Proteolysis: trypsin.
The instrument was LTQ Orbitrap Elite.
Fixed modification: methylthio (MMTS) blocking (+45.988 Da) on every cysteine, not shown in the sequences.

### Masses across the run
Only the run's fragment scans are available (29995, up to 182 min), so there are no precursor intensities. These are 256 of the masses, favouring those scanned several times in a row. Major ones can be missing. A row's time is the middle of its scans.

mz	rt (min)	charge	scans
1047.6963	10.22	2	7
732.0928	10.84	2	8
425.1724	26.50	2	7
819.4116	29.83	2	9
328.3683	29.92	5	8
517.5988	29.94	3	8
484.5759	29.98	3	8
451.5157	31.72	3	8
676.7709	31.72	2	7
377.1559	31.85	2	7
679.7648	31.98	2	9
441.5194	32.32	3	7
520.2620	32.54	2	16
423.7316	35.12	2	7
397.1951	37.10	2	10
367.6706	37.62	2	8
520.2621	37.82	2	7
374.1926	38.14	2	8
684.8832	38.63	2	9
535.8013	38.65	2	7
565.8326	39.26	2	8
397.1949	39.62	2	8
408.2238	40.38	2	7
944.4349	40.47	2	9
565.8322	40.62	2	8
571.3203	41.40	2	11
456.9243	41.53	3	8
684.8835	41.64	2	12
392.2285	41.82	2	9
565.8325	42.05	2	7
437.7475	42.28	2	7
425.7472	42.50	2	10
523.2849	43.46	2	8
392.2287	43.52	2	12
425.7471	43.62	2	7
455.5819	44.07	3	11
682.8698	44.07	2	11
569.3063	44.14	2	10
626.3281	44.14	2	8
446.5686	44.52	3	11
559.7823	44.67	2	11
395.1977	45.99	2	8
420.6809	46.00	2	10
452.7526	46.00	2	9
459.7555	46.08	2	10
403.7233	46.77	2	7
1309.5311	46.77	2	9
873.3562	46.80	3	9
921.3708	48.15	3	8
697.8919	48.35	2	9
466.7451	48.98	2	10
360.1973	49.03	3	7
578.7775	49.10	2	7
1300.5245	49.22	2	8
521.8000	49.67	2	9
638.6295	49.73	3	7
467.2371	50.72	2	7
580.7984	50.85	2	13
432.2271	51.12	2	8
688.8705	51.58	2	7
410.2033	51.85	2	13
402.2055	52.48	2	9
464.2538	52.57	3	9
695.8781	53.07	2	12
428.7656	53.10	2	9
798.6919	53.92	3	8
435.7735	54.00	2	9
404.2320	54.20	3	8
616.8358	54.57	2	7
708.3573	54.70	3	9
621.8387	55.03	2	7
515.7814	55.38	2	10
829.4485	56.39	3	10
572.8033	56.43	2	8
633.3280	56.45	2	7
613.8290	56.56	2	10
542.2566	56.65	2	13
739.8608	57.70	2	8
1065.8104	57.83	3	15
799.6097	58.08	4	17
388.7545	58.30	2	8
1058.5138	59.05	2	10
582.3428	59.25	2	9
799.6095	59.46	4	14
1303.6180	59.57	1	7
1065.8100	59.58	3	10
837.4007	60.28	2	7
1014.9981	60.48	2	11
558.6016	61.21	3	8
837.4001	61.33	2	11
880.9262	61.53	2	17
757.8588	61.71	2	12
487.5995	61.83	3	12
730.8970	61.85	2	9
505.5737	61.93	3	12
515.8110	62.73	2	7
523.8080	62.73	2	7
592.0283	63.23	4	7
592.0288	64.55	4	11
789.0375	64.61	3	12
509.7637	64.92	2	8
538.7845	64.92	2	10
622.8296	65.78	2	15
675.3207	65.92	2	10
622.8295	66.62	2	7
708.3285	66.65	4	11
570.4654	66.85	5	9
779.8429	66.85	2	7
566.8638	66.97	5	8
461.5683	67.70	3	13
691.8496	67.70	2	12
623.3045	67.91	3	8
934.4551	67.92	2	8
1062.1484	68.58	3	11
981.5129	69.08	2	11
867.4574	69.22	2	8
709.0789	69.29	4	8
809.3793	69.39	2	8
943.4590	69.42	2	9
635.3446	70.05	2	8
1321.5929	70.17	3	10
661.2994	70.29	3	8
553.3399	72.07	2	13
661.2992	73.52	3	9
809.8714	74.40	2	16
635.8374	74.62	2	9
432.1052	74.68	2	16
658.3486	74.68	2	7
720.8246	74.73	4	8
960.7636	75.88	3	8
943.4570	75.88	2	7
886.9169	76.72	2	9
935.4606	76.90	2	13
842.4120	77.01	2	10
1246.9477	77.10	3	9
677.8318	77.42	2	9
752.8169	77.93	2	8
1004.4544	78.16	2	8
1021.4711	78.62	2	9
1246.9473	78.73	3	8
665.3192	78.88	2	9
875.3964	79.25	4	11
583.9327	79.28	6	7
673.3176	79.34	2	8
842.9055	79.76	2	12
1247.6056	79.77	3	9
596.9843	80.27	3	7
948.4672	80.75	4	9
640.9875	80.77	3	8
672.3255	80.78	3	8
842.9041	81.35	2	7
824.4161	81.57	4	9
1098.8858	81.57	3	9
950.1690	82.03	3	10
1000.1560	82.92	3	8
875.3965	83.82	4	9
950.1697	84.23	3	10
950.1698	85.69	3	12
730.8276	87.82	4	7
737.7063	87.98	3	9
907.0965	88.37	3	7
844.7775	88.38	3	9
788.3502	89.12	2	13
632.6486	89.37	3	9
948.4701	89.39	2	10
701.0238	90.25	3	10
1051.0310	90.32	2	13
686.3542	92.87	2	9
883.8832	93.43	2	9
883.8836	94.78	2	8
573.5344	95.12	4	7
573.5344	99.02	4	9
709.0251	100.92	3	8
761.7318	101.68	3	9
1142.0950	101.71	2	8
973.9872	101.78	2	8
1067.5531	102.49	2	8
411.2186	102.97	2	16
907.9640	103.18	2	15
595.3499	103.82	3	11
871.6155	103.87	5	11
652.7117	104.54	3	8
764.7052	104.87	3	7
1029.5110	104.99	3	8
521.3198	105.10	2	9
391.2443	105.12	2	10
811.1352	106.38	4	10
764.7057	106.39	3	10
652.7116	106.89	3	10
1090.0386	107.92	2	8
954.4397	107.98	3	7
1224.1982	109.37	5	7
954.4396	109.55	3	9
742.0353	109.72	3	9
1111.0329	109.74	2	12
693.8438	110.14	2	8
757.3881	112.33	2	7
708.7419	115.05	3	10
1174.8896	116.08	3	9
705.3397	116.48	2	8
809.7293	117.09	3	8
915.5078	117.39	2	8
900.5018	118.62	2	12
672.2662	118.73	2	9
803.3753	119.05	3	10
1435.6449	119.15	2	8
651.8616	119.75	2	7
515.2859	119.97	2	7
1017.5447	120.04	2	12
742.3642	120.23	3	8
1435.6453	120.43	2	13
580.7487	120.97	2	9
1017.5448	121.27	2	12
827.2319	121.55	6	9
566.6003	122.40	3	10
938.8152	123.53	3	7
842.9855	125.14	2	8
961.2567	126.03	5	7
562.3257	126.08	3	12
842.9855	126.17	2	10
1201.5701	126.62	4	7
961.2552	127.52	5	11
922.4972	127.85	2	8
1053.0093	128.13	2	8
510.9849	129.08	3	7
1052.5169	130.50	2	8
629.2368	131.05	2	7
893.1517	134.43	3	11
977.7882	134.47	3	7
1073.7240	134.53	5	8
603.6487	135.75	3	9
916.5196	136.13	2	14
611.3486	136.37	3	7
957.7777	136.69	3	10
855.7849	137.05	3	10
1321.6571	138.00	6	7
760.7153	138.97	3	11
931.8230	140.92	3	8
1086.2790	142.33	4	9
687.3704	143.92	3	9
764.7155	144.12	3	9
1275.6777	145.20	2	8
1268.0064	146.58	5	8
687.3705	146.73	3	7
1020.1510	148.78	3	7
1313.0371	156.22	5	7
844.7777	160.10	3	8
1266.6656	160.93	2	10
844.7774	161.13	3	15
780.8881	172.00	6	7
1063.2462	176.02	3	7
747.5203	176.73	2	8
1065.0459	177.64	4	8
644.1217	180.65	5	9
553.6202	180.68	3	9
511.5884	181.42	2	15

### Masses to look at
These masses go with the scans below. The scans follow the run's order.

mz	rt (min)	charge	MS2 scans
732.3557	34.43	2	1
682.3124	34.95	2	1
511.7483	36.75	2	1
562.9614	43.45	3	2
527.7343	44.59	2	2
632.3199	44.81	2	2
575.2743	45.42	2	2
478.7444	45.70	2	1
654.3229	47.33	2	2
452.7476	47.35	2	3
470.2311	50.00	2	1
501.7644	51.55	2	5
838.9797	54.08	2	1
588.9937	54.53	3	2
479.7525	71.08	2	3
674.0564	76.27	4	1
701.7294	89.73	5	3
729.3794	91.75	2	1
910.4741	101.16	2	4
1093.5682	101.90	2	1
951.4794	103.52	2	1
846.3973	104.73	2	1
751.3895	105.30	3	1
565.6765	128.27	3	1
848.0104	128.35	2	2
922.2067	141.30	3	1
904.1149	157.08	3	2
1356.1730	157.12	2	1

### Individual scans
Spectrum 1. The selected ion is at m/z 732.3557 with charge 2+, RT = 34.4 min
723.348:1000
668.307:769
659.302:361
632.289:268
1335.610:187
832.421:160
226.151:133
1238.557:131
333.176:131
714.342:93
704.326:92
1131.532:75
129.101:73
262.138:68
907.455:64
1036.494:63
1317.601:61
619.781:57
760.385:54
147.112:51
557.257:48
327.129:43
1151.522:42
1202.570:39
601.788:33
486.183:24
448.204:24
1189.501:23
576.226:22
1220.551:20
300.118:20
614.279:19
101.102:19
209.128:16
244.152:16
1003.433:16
Fragment assignments: y1+ +K (147.112) | y2+ +D (262.138) | y3+ +A (333.176) | y4+ +D (448.204) | y6+ +P(ox)A (632.289) | y7+ +K (760.385) | y8+ +F (907.455) | y9+ +E (1036.494) | y10+ +D (1151.522) | y11+ +S (1238.557) | y11++ (619.781) | y12+ +P (1335.610) | y12++ (668.307) | b5+ (557.257) | b6+ +F (704.326) | b7+ +K (832.421) | b10+ +P(ox)AD (1131.532) | b11+ +A (1202.570) | b11++ (601.788) | b12+ +D (1317.601) | b12++ (659.302) | y1-H2O+ (129.101) | y6-H2O+ (614.279) | y11-H2O+ (1220.551) | b2-NH3+ (209.128) | p-H2O++ (723.348) | internal PSD (300.118) | internal P(ox)ADAD (486.183) | internal PSDEF (576.226)
Putative IDs:
* KPSDEFKP(ox)ADADK: 75%

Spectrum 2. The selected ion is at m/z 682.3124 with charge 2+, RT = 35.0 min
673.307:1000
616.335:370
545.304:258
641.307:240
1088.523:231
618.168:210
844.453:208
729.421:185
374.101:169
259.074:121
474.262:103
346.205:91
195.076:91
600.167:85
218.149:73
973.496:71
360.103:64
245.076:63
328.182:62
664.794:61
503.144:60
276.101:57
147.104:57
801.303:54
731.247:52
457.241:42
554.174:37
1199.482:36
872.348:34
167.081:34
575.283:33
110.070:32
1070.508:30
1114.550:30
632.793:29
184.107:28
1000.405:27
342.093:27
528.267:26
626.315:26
Fragment assignments: y2+ +AK (218.149) | y3+ +Q (346.205) | y4+ +Q (474.262) | y5+ +A (545.304) | y6+ +A (616.335) | y7+ +L (729.421) | y8+ +D (844.453) | y9+ +E (973.496) | y10+ +D (1088.523) | b2+ +QM(ox) (276.101) | y4-NH3+ (457.241) | y5-NH3+ (528.267) | y10-H2O+ (1070.508) | b2-NH3+ (259.074) | b3-NH3+ (374.101) | b4-NH3+ (503.144) | b5-NH3+ (618.168) | b6-NH3+ (731.247) | b7-H2O+ (801.303) | b8-H2O+ (872.348) | b9-H2O+ (1000.405) | b11-H2O+ (1199.482) | p-H2O++ (673.307) | internal DE (245.076) | internal DED-H2O (342.093) | internal DED (360.103)
Putative IDs:
* QM(ox)DEDLAAQQAK: 99%

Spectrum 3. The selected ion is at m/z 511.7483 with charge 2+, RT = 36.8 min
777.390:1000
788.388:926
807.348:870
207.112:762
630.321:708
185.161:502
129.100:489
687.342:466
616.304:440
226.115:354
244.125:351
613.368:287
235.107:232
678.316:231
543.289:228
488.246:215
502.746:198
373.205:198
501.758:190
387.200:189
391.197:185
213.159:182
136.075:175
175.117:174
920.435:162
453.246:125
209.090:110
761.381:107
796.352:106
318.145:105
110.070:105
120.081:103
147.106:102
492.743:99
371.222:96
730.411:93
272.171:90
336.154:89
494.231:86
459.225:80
Fragment assignments: y1+ +R (175.117) | y2+ +P (272.171) | y4+ +DT (488.246) | y5+ +Q (616.304) | y6+ +A (687.342) | y7+ +T (788.388) | b2+ +SF (235.107) | b3+ +T (336.154) | y8-H2O++ (459.225) | b3-H2O+ (318.145) | a2+ (207.112) | p-H2O++ (502.746) | imm. F (120.081)
Putative IDs:
* SFTAQDTPR: 99%

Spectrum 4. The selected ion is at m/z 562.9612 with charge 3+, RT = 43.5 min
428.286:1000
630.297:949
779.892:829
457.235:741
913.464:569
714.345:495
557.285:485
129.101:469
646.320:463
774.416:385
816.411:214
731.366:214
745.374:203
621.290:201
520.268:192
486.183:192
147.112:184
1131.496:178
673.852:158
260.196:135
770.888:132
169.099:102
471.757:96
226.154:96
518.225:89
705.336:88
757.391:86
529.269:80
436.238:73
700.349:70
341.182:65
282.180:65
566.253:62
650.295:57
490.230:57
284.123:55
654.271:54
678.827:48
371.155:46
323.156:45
Fragment assignments: y1+ +K (147.112) | y2+ +I (260.196) | y4+ +PA (428.286) | y7+ +DSD (745.374) | y8+ +A (816.411) | y9+ +P (913.464) | y9++ (457.235) | y13++ (673.852) | y14++ +D (731.366) | y15++ +P (779.892) | b2+ +KP (226.154) | b3+ +D (341.182) | b6+ +TGF (646.320) | b7+ +K (774.416) | b8++ +P (436.238) | b9++ +A (471.757) | b10++ +D (529.269) | b12++ +SD (630.297) | b13++ +P (678.827) | b14++ +A (714.345) | b15++ +I (770.888) | y1-H2O+ (129.101) | b7-NH3+ (757.391) | b10-H2O++ (520.268) | b12-H2O++ (621.290) | b14-H2O++ (705.336) | p-NH3+++ (557.285) | internal PAI (282.180) | internal PAD (284.123) | internal PDTG (371.155) | internal PADSD (486.183) | internal PDTGF (518.225)
Putative IDs:
* KPDTGFKPADSDPAIK: 99%

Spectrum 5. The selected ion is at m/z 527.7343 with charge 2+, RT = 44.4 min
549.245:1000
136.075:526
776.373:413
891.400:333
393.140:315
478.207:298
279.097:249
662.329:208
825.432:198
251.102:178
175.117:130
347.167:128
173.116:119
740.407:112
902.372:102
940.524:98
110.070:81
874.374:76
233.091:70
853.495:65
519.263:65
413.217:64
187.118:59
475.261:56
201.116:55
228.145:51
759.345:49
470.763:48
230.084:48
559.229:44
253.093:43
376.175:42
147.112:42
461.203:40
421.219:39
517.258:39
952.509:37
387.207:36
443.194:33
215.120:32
Fragment assignments: y1+ +R (175.117) | y3+ +GD (347.167) | y4+ +M (478.207) | y5+ +A (549.245) | y6+ +I (662.329) | y7+ +N (776.373) | y8+ +D (891.400) | b2+ +YD (279.097) | b3+ +N (393.140) | y7-NH3+ (759.345) | y8-NH3+ (874.374) | a2+ (251.102) | imm. Y (136.075)
Putative IDs:
* YDNIAMGDR: 99%

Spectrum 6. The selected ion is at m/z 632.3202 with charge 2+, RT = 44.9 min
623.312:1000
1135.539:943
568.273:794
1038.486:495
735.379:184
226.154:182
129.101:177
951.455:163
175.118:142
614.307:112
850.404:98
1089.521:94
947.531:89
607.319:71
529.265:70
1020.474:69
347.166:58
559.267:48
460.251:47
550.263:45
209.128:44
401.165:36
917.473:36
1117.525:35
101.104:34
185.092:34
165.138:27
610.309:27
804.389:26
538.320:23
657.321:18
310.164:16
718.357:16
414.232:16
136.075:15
Fragment assignments: none made
Putative IDs: unassigned

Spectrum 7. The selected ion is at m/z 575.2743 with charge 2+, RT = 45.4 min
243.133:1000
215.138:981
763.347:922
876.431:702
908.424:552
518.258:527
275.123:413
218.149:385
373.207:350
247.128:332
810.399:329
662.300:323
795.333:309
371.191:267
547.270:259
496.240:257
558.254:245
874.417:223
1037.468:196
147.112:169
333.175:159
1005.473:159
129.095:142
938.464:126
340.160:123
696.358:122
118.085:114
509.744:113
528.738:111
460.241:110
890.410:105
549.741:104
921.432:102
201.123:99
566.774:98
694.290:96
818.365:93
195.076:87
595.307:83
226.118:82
Fragment assignments: none made
Putative IDs: not identified

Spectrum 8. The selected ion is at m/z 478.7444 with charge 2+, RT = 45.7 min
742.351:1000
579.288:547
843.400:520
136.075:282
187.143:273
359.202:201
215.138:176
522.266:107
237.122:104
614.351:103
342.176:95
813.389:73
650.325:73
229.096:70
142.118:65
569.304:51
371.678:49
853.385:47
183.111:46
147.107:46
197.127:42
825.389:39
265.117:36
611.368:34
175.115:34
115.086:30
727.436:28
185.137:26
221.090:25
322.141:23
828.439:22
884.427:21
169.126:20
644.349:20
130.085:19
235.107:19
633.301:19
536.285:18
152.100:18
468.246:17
Fragment assignments: y3+ +PSR (359.202) | y4+ +Y (522.266) | y5+ +G (579.288) | y6+ +Y (742.351) | y6++ (371.678) | y7+ +T (843.400) | b2+ +IT (215.138) | y3-NH3+ (342.176) | y7-H2O+ (825.389) | b2-H2O+ (197.127) | a2+ (187.143) | internal YG (221.090) | internal TY-CO (237.122) | internal TY (265.117) | internal TYG (322.141) | imm. Y (136.075)
Putative IDs:
* ITYGYPSR: 99%

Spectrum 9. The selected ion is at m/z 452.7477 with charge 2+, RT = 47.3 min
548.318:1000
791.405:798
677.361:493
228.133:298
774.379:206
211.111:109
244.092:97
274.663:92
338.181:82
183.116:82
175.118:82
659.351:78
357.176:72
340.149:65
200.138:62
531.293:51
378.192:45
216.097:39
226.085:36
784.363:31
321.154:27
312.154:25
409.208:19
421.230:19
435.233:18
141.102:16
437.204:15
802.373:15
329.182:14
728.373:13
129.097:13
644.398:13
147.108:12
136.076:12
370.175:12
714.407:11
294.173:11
Fragment assignments: y1+ +R (175.118) | y2+ +Y (338.181) | y4+ +PL (548.318) | y4++ (274.663) | y5+ +E (677.361) | y6+ +N (791.405) | b2+ +IN (228.133) | b3+ +E (357.176) | y2-NH3+ (321.154) | y4-NH3+ (531.293) | y5-H2O+ (659.351) | y6-NH3+ (774.379) | b3-NH3+ (340.149) | b4-NH3+ (437.204) | a2+ (200.138) | a3+ (329.182) | internal NE-CO (216.097) | internal NE (244.092) | imm. Y (136.076)
Putative IDs:
* INEPLYR: 99%

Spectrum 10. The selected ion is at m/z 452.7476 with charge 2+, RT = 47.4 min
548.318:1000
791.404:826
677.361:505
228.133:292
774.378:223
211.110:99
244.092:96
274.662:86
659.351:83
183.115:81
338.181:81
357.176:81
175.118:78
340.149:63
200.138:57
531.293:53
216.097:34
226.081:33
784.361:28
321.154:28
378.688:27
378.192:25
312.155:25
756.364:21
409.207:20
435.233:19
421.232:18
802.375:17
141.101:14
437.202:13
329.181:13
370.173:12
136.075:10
Same precursor as scan 9 and at about the same time. The peaks in common include that scan's b2+, b3+, y1+, y2+, y4+, y4++, y5+ and y6+.
Fragment assignments: y1+ +R (175.118) | y2+ +Y (338.181) | y4+ +PL (548.318) | y4++ (274.662) | y5+ +E (677.361) | y6+ +N (791.404) | b2+ +IN (228.133) | b3+ +E (357.176) | y2-NH3+ (321.154) | y4-NH3+ (531.293) | y5-H2O+ (659.351) | y6-NH3+ (774.378) | b2-NH3+ (211.110) | b3-NH3+ (340.149) | b4-NH3+ (437.202) | a2+ (200.138) | a3+ (329.181) | internal NE-CO (216.097) | internal NE-H2O (226.081) | internal NE (244.092) | imm. Y (136.075)
Putative IDs:
* INEPLYR: 99%

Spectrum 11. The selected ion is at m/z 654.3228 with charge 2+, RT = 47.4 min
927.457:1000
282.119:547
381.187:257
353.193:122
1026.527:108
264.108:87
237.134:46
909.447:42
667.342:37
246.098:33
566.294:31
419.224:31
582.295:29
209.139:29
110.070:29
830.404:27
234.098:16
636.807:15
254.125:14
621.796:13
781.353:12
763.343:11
Fragment assignments: y5+ (419.224) | y6+ +F (566.294) | y7+ +T (667.342) | y8+ +Y (830.404) | y9+ +P (927.457) | y10+ +V (1026.527) | y11++ +H (582.295) | b3+ +GSH (282.119) | b4+ +V (381.187) | y9-H2O+ (909.447) | b3-H2O+ (264.108) | a3+ (254.125) | a4+ (353.193) | internal HV-CO (209.139) | internal HV (237.134) | imm. H (110.070)
Putative IDs:
* GSHVPYTFGGGTK: 99%

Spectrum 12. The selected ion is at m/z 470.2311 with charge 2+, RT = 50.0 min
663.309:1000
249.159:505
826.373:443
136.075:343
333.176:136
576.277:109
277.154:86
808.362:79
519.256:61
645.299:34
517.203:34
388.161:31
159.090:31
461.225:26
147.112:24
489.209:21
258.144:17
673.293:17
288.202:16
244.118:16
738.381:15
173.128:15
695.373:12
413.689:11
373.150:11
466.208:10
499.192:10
Fragment assignments: y1+ +K (147.112) | y3+ +GE (333.176) | y4+ +W (519.256) | y5+ +G (576.277) | y6+ +S (663.309) | y7+ +Y (826.373) | y7++ (413.689) | b2+ +LY (277.154) | y2-H2O+ (258.144) | y6-H2O+ (645.299) | y7-H2O+ (808.362) | a2+ (249.159) | p-H2O++ (461.225) | internal WGE (373.150) | internal SGWG (388.161) | imm. Y (136.075) | imm. W (159.090)
Putative IDs:
* LYSGWGEK: 99%

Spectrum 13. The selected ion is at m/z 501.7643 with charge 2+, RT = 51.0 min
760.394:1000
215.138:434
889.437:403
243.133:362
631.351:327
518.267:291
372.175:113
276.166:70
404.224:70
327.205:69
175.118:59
Fragment assignments: y1+ +R (175.118) | y2+ +T (276.166) | y3+ +Q (404.224) | y4+ +N (518.267) | y5+ +L (631.351) | y6+ +E (760.394) | y7+ +E (889.437) | b2+ +LE (243.133) | b3+ +E (372.175) | a2+ (215.138)
Putative IDs:
* LEELNQTR: 99%

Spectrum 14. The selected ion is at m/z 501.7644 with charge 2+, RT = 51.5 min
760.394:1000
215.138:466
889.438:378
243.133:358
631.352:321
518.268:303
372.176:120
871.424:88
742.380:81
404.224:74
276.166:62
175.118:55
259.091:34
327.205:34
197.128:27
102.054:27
The same precursor as scan 13. The peaks in common include that scan's b3+, y1+, y2+, y3+, y4+, y5+, y6+ and y7+.
Fragment assignments: y1+ +R (175.118) | y2+ +T (276.166) | y3+ +Q (404.224) | y4+ +N (518.268) | y5+ +L (631.352) | y6+ +E (760.394) | y7+ +E (889.438) | b2+ +LE (243.133) | b3+ +E (372.176) | y6-H2O+ (742.380) | y7-H2O+ (871.424) | a2+ (215.138) | internal EE (259.091) | imm. E (102.054)
Putative IDs:
* LEELNQTR: 99%

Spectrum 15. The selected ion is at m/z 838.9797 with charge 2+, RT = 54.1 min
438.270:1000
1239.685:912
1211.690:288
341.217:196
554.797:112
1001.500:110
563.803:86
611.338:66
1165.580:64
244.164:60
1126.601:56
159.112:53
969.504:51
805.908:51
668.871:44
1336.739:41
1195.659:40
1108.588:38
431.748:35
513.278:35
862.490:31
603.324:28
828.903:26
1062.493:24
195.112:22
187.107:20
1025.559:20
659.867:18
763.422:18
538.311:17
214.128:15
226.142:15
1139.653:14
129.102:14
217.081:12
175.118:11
Fragment assignments: y2+ +PK (244.164) | y3+ +P (341.217) | y4+ +P (438.270) | y10+ (1139.653) | b2+ +GR (214.128) | b5+ +PK(fo)A (538.311) | b7+ +PQ (763.422) | b8+ +V (862.490) | b8++ (431.748) | b9+ +Y (1025.559) | b9++ (513.278) | b10+ +T (1126.601) | b10++ (563.803) | b11+ +I (1239.685) | b12+ +P (1336.739) | b12++ (668.871) | y1-H2O+ (129.102) | b10-H2O+ (1108.588) | b10-H2O++ (554.797) | b11-H2O++ (611.338) | b12-H2O++ (659.867) | a11+ (1211.690) | internal PP (195.112)
Putative IDs:
* GRPK(fo)APQVYTIPPPK: 85%

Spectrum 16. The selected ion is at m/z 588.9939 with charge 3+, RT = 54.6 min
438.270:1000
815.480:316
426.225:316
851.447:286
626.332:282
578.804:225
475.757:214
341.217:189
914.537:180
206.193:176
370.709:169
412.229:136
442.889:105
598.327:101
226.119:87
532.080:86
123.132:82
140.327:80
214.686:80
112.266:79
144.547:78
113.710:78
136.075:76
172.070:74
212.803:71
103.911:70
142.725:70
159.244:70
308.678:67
Fragment assignments: none made
Putative IDs: none found

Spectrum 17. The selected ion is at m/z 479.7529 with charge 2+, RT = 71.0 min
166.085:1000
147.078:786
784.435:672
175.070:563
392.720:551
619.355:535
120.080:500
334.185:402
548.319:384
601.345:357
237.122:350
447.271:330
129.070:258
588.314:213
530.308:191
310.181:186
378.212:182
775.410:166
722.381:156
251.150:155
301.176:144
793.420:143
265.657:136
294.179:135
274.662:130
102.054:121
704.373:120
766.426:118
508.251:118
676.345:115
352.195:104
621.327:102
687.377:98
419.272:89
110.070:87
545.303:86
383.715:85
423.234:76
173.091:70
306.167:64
Fragment assignments: y1+ +F (166.085) | y2+ +A (237.122) | y5+ +HLT (588.314) | y6+ +V (687.377) | y7+ +P (784.435) | y7++ (392.720) | b2+ +SS (175.070) | b5+ +PVH (508.251) | b6+ +L (621.327) | b7+ +T (722.381) | b8+ +A (793.420) | y7-H2O+ (766.426) | y7-H2O++ (383.715) | b7-H2O+ (704.373) | b8-H2O+ (775.410) | a2+ (147.078) | internal TA (173.091) | internal HL (251.150) | internal PVH (334.185) | internal HLT (352.195) | internal HLTA (423.234) | internal PVHL (447.271) | internal PVHLT (548.319) | internal PVHLTA (619.355) | imm. H (110.070) | imm. F (120.080)
Putative IDs:
* SSPVHLTAF: 99%

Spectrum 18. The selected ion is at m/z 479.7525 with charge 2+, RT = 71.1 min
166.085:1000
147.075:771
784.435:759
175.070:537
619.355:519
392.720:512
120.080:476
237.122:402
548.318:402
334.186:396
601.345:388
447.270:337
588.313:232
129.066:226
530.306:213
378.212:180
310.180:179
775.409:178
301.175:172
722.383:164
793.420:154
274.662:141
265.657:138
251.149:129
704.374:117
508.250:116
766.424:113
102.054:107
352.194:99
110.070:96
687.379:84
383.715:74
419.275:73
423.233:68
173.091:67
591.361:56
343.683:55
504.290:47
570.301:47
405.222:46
The same precursor as scan 17 and at about the same time. Shared peaks include scan 17's b7+, b8+, y1+, y2+, y5+, y6+, y7+ and y7++.
Fragment assignments: y1+ +F (166.085) | y2+ +A (237.122) | y5+ +HLT (588.313) | y6+ +V (687.379) | y7+ +P (784.435) | y7++ (392.720) | b2+ +SS (175.070) | b5+ +PVH (508.250) | b7+ +LT (722.383) | b8+ +A (793.420) | y5-H2O+ (570.301) | y7-H2O+ (766.424) | y7-H2O++ (383.715) | b7-H2O+ (704.374) | b8-H2O+ (775.409) | a2+ (147.075) | internal TA (173.091) | internal HL (251.149) | internal PVH (334.186) | internal HLT (352.194) | internal HLTA (423.233) | internal PVHL (447.270) | internal PVHLT (548.318) | internal PVHLTA (619.355) | imm. H (110.070) | imm. F (120.080)
Putative IDs:
* SSPVHLTAF: 99%

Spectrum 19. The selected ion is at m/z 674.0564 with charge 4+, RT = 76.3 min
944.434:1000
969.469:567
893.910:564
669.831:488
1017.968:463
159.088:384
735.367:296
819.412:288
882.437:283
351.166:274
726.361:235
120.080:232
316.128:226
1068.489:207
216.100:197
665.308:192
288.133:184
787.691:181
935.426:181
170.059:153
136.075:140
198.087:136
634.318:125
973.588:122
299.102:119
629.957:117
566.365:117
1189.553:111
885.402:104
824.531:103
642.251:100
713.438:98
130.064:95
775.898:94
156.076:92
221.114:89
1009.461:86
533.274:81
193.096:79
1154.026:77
Fragment assignments: y12++ (726.361) | y13++ +V (775.898) | y14++ +S (819.412) | y15++ +C (893.910) | y16++ +T (944.434) | y16+++ (629.957) | y17++ +F (1017.968) | y18++ +T (1068.489) | y20++ +GN (1154.026) | y21++ +A (1189.553) | b2+ +WE (316.128) | y7-NH3+ (885.402) | y16-H2O++ (935.426) | y17-NH3++ (1009.461) | b6-NH3+ (642.251) | a2+ (288.133) | internal NT-H2O (198.087) | internal NT (216.100) | imm. F (120.080)
Putative IDs:
* WEAGNTFTCSVLHEGLHNHHTEK: 90%

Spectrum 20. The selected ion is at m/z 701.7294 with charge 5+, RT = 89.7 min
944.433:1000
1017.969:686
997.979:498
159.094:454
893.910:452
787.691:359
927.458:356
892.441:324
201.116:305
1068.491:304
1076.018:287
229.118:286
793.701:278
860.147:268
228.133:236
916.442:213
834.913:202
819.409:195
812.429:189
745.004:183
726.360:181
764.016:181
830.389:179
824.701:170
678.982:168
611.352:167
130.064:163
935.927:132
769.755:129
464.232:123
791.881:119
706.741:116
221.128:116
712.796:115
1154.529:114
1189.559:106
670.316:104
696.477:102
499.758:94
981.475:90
Fragment assignments: y12++ (726.360) | y14++ +SV (819.409) | y15++ +C (893.910) | y16++ +T (944.433) | y17++ +F (1017.969) | y17+++ (678.982) | y18++ +T (1068.491) | b2+ +LN (228.133) | b5+ +VQK(fo) (611.352) | b7+ +SN (812.429) | b8++ +W (499.758) | y16-NH3++ (935.927) | b8-NH3+ (981.475) | imm. W (159.094)
Putative IDs:
* LNVQK(fo)SNWEAGNTFTCSVLHEGLHNHHTEK: 35%

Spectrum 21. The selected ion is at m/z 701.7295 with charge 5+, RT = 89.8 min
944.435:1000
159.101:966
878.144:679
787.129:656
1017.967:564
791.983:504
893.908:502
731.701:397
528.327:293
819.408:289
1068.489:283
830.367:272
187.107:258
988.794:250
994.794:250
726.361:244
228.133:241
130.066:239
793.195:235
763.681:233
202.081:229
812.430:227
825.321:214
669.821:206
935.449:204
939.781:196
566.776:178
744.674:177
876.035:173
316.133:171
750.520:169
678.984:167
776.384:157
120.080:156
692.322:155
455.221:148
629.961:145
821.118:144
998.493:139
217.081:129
Fragment assignments: y11++ (669.821) | y12++ +L (726.361) | y14++ +SV (819.408) | y15++ +C (893.908) | y16++ +T (944.435) | y16+++ (629.961) | y17++ +F (1017.967) | y17+++ (678.984) | y18++ +T (1068.489) | b2+ +LN (228.133) | b7+ (812.430) | b8+ +W (998.493) | y2-NH3++ (130.066) | imm. F (120.080)
Putative IDs:
* LNVQK(fo)SNWEAGNTFTCSVLHEGLHNHHTEK: 25%
* LNVQKS(fo)NWEAGNTFTCSVLHEGLHNHHTEK: 15%

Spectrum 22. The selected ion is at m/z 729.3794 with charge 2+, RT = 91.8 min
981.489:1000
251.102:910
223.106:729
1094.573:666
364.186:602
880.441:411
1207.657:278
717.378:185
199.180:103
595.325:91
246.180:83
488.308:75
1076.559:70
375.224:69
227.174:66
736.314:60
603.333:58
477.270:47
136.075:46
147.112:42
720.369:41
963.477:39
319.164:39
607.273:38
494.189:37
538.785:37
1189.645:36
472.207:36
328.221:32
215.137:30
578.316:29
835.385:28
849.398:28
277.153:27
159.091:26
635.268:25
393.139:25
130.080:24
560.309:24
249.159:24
Fragment assignments: none made
Putative IDs: no confident match

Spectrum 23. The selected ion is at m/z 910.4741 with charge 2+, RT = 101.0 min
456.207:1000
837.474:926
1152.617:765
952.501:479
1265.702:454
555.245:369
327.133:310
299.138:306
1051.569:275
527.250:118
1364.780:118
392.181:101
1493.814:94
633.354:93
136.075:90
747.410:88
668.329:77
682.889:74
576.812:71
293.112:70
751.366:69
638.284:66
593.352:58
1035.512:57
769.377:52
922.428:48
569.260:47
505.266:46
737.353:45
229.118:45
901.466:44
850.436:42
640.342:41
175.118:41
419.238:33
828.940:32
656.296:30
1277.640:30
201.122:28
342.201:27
Fragment assignments: y1+ +R (175.118) | y5+ (593.352) | y7+ +PF (837.474) | y7++ (419.238) | y8+ +D (952.501) | y9+ +V (1051.569) | y10+ +T (1152.617) | y10++ (576.812) | y11+ +I (1265.702) | y11++ (633.354) | y12+ +V (1364.780) | y12++ (682.889) | y13+ +E (1493.814) | y13++ (747.410) | y14++ +Y (828.940) | b2+ +YY (327.133) | b4+ +EV (555.245) | b5+ +I (668.329) | b6+ +T (769.377) | b6-H2O+ (751.366) | b7-H2O+ (850.436) | a2+ (299.138) | a4+ (527.250) | p-H2O++ (901.466) | internal TV (201.122) | internal EV (229.118) | internal YE (293.112) | internal EVI (342.201) | internal YEV (392.181) | internal YEVI (505.266) | imm. Y (136.075)
Putative IDs:
* YYEVITVDPFHPAIR: 99%

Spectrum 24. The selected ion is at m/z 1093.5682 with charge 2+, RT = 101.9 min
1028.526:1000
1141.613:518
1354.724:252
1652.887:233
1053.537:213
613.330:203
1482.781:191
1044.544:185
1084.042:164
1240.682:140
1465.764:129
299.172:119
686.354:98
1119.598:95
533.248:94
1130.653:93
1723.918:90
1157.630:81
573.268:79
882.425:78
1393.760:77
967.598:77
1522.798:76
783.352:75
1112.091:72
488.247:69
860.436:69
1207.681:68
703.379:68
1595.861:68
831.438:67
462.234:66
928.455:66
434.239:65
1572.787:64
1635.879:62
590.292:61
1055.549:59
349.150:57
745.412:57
Fragment assignments: y6+ (745.412) | y7+ +D (860.436) | y9+ +PA (1028.526) | y10+ +L (1141.613) | y11+ +V (1240.682) | y12+ +N (1354.724) | y13+ +Q (1482.781) | y14+ +L (1595.861) | y15+ +G (1652.887) | y16+ +A (1723.918) | b3+ +LAN (299.172) | b4+ +Y (462.234) | b6+ +AG (590.292) | b7+ +L (703.379) | b8+ +Q (831.438) | b10+ +NV (1044.544) | b11+ +L (1157.630) | y13-NH3+ (1465.764) | y15-NH3+ (1635.879) | b6-NH3+ (573.268) | b7-NH3+ (686.354) | b9-NH3+ (928.455) | a4+ (434.239) | internal ANY (349.150)
Putative IDs:
* LANYAGLQNVLPADEQELVK as its M+1 isotope: 90%

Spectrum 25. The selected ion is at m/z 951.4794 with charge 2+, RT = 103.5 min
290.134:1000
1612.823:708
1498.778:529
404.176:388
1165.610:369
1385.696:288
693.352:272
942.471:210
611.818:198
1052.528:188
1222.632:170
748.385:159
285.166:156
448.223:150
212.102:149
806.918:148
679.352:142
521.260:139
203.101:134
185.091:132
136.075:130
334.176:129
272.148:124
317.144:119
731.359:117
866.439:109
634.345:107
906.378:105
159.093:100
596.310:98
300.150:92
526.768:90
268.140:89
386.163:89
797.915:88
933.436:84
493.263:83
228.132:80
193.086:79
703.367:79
Fragment assignments: y3+ +PSS (290.134) | y4+ +N (404.176) | b2+ +QR (285.166) | b8+ (866.439) | b9+ +W (1052.528) | b9++ (526.768) | b10+ +I (1165.610) | b11+ +G (1222.632) | b11++ (611.818) | b12+ +Y (1385.696) | b12++ (693.352) | b13+ +I (1498.778) | b14+ +N (1612.823) | b14++ (806.918) | y4-H2O+ (386.163) | b2-NH3+ (268.140) | b14-H2O++ (797.915) | p-H2O++ (942.471) | internal PS (185.091) | internal NP (212.102) | internal IN (228.132) | internal IGY (334.176) | imm. Y (136.075) | imm. W (159.093)
Putative IDs:
* QRPGQGLEWIGYINPSS: 99%

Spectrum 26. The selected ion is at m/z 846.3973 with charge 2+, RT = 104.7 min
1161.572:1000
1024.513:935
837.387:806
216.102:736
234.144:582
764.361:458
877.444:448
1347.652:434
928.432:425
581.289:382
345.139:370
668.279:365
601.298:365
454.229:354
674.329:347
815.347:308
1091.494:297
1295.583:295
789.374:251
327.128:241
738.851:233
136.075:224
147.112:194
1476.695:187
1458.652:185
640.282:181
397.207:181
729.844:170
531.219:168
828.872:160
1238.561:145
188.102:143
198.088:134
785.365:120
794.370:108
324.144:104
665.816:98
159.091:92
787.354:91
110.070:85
Fragment assignments: y1+ +K (147.112) | y2+ +S (234.144) | y3+ +Y (397.207) | y4+ +G (454.229) | y5+ +F (601.298) | y6+ +Y (764.361) | y7+ +L (877.444) | y8+ +F (1024.513) | y9+ +H (1161.572) | y9++ (581.289) | y10+ +W (1347.652) | y10++ (674.329) | y11+ +E (1476.695) | y11++ (738.851) | y12++ +T (789.374) | b3+ +NTE (345.139) | b4+ +W (531.219) | b5+ +H (668.279) | b6+ +F (815.347) | b7+ +L (928.432) | b8+ +Y (1091.494) | b9+ +F (1238.561) | b10+ +G (1295.583) | b11+ +Y (1458.652) | y10-NH3++ (665.816) | y11-H2O++ (729.844) | b2-H2O+ (198.088) | b3-H2O+ (327.128) | a2+ (188.102) | a5+ (640.282) | a6+ (787.354) | p-H2O++ (837.387) | internal WH (324.144) | imm. H (110.070) | imm. Y (136.075) | imm. W (159.091)
Putative IDs:
* NTEWHFLYFGYSK: 50%
* NTEWHFIYFGYSK: 50%

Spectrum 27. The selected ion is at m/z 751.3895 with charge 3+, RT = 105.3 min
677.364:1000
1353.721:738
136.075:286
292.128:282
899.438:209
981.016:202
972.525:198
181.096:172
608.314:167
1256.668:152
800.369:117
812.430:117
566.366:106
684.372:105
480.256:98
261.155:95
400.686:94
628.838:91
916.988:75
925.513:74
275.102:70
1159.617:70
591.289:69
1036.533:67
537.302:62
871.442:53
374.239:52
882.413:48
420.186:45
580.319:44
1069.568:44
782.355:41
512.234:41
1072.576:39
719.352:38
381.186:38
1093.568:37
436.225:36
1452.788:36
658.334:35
Fragment assignments: y3+ +GGK (261.155) | y4+ +L (374.239) | y5+ +Y (537.302) | y6+ +F (684.372) | y7+ +Q (812.430) | y8+ +L (925.513) | y9+ +F (1072.576) | y10+ +S (1159.617) | y11+ +P (1256.668) | y11++ (628.838) | y12+ +P (1353.721) | y12++ (677.364) | y13+ +V (1452.788) | y17++ (916.988) | y18++ +Q (981.016) | b2+ +YQ (292.128) | b3+ +Q (420.186) | b7+ (800.369) | b7++ (400.686) | b8+ +V (899.438) | y19-NH3++ (1036.533) | b2-NH3+ (275.102) | b7-H2O+ (782.355) | b8-NH3+ (882.413) | a8+ (871.442) | internal AATH (381.186) | imm. Y (136.075)
Putative IDs:
* YQQAATHVPPSFLQFYLGGK: 99%

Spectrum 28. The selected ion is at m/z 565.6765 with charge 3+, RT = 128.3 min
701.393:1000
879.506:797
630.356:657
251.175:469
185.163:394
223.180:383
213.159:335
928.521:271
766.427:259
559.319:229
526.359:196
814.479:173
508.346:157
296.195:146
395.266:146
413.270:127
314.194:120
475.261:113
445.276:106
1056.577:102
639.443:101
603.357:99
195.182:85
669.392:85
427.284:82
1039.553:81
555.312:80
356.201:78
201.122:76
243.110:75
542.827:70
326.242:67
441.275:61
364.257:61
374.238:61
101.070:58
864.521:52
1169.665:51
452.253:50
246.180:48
Fragment assignments: y2+ +VK (246.180) | y3+ +Q (374.238) | y4+ +A (445.276) | y5+ +N (559.319) | y6+ +A (630.356) | y7+ +A (701.393) | y8+ +L (814.479) | y9+ +N (928.521) | y10+ +Q (1056.577) | y11+ +L (1169.665) | b2+ +IV (213.159) | b3+ +L (326.242) | b4+ +S (413.270) | b5+ +L (526.359) | b6+ +L (639.443) | y10-NH3+ (1039.553) | b4-H2O+ (395.266) | b5-H2O+ (508.346) | b8-NH3+ (864.521) | a2+ (185.163) | internal LS (201.122) | internal QN (243.110) | imm. Q (101.070)
Putative IDs:
* IVLSLLQNLAANAQVK: 99%

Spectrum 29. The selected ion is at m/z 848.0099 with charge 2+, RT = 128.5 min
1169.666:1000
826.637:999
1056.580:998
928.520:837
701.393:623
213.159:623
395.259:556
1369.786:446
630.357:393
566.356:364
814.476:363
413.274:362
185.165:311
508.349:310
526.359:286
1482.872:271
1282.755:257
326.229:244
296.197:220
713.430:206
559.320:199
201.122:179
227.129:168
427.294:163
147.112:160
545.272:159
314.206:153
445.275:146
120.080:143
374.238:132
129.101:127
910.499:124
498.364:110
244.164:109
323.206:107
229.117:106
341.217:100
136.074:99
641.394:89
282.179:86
The same neutral mass as scan 28, in a different charge state and at about the same time. The peaks in common include that scan's y4+, y5+, y6+, y7+, y8+, y9+, y10+ and y11+.
Fragment assignments: y1+ +K (147.112) | y3+ +QV (374.238) | y4+ +A (445.275) | y5+ +N (559.320) | y6+ +A (630.357) | y7+ +A (701.393) | y8+ +L (814.476) | y9+ +N (928.520) | y10+ +Q (1056.580) | y11+ +L (1169.666) | y12+ +L (1282.755) | y13+ +S (1369.786) | y14+ +L (1482.872) | b2+ +IV (213.159) | b4+ +LS (413.274) | b5+ +L (526.359) | y1-H2O+ (129.101) | b4-H2O+ (395.259) | b5-H2O+ (508.349) | a2+ (185.165) | a5+ (498.364) | internal LS (201.122) | internal LSL-H2O (296.197) | internal LSL (314.206) | internal LSLL (427.294)
Putative IDs:
* IVLSLLQNLAANAQVK: 99%

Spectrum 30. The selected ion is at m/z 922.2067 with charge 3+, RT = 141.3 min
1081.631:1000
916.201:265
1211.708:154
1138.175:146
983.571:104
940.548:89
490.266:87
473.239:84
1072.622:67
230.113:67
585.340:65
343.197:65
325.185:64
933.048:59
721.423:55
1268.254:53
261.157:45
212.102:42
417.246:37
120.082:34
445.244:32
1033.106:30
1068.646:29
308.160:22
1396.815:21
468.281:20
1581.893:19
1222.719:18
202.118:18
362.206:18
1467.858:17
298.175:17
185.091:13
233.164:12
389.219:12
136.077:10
Fragment assignments: y2+ +NK (261.157) | y4+ +GV (417.246) | y9+ (940.548) | y10+ +K (1068.646) | y13+ +SQL (1396.815) | y14+ +A (1467.858) | y15+ +N (1581.893) | y18++ +GLL (933.048) | y19++ +T (983.571) | y20++ +V (1033.106) | y21++ +P (1081.631) | y22++ +L (1138.175) | y23++ +F (1211.708) | y24++ +I (1268.254) | b2+ +QT (230.113) | b3+ +I (343.197) | b4+ +F (490.266) | y21-H2O++ (1072.622) | b2-H2O+ (212.102) | b3-H2O+ (325.185) | b4-NH3+ (473.239) | b5-H2O+ (585.340) | a2+ (202.118) | p-H2O+++ (916.201) | internal PVT (298.175) | internal TIF (362.206) | internal PVTGL (468.281) | imm. F (120.082)
Putative IDs:
* QTIFLPVTGLLNASQLKPAELIGVNK: 99%

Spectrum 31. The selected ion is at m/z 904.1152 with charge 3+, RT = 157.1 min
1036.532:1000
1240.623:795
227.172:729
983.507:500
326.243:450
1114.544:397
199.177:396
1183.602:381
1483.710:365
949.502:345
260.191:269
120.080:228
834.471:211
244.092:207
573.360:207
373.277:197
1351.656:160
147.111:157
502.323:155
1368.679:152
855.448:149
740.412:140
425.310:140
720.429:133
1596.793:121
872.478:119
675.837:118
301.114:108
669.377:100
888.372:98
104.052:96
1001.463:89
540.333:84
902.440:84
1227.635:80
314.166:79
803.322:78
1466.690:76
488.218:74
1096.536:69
Fragment assignments: y1+ +K (147.111) | y3+ +IL (373.277) | y4+ +E (502.323) | y5+ +A (573.360) | y6+ +F (720.429) | y7+ +N (834.471) | y8+ +D (949.502) | y9+ +S (1036.532) | y10+ +F (1183.602) | y11+ +G (1240.623) | y12+ +Q (1368.679) | y13+ +D (1483.710) | y14+ +L (1596.793) | b2+ +LL (227.172) | b3+ +V (326.243) | b4+ +V (425.310) | b5+ +D (540.333) | b6+ +E (669.377) | b7+ +A (740.412) | b8+ +D (855.448) | b9+ +Q (983.507) | b10+ +M (1114.544) | b11+ +L (1227.635) | y12-NH3+ (1351.656) | y12-H2O++ (675.837) | y13-NH3+ (1466.690) | b10-H2O+ (1096.536) | a2+ (199.177) | internal DQ (244.092) | internal DQG (301.114) | internal DQML (488.218) | imm. M (104.052) | imm. F (120.080)
Putative IDs:
* LLVVDEADQMLDQGFSDNFAEILK: 99%

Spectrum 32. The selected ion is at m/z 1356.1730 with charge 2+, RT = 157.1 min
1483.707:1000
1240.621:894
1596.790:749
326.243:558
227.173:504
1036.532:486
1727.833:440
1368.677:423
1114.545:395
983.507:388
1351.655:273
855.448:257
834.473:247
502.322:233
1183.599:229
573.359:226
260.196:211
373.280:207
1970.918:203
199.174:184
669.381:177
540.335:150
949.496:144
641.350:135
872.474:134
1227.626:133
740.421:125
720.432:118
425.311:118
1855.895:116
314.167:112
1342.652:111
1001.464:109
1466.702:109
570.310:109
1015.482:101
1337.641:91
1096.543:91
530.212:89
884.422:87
Fragment assignments: y2+ +LK (260.196) | y3+ +I (373.280) | y4+ +E (502.322) | y5+ +A (573.359) | y6+ +F (720.432) | y7+ +N (834.473) | y8+ +D (949.496) | y9+ +S (1036.532) | y10+ +F (1183.599) | y11+ +G (1240.621) | y12+ +Q (1368.677) | y13+ +D (1483.707) | y14+ +L (1596.790) | y15+ +M (1727.833) | y16+ +Q (1855.895) | y17+ +D (1970.918) | b2+ +LL (227.173) | b3+ +V (326.243) | b4+ +V (425.311) | b5+ +D (540.335) | b6+ +E (669.381) | b7+ +A (740.421) | b8+ +D (855.448) | b9+ +Q (983.507) | b10+ +M (1114.545) | b11+ +L (1227.626) | b12+ +D (1342.652) | y12-NH3+ (1351.655) | b10-H2O+ (1096.543)
Putative IDs:
* LLVVDEADQMLDQGFSDNFAEILK as its M+1 isotope: 99%

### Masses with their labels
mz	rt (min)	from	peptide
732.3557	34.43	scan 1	KPSDEFKP(ox)ADADK (uncertain)
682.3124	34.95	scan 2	QM(ox)DEDLAAQQAK
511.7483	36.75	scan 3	SFTAQDTPR
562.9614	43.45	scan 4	KPDTGFKPADSDPAIK
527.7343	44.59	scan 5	YDNIAMGDR
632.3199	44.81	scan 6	not assigned
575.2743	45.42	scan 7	not assigned
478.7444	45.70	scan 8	ITYGYPSR
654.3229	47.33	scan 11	GSHVPYTFGGGTK
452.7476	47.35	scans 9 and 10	INEPLYR
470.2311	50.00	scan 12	LYSGWGEK
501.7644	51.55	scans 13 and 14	LEELNQTR
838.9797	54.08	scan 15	GRPK(fo)APQVYTIPPPK
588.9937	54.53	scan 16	not assigned
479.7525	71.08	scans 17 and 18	SSPVHLTAF
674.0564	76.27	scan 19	WEAGNTFTCSVLHEGLHNHHTEK
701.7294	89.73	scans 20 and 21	LNVQK(fo)SNWEAGNTFTCSVLHEGLHNHHTEK (only a guess)
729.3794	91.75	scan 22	not assigned
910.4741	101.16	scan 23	YYEVITVDPFHPAIR
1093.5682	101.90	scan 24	LANYAGLQNVLPADEQELVK as its M+1 isotope
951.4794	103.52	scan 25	QRPGQGLEWIGYINPSS
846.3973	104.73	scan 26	NTEWHFLYFGYSK (I or L uncertain)
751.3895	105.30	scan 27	YQQAATHVPPSFLQFYLGGK
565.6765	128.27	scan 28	IVLSLLQNLAANAQVK
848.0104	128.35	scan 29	IVLSLLQNLAANAQVK
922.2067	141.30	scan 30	QTIFLPVTGLLNASQLKPAELIGVNK
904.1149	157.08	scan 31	LLVVDEADQMLDQGFSDNFAEILK
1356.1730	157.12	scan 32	LLVVDEADQMLDQGFSDNFAEILK as its M+1 isotope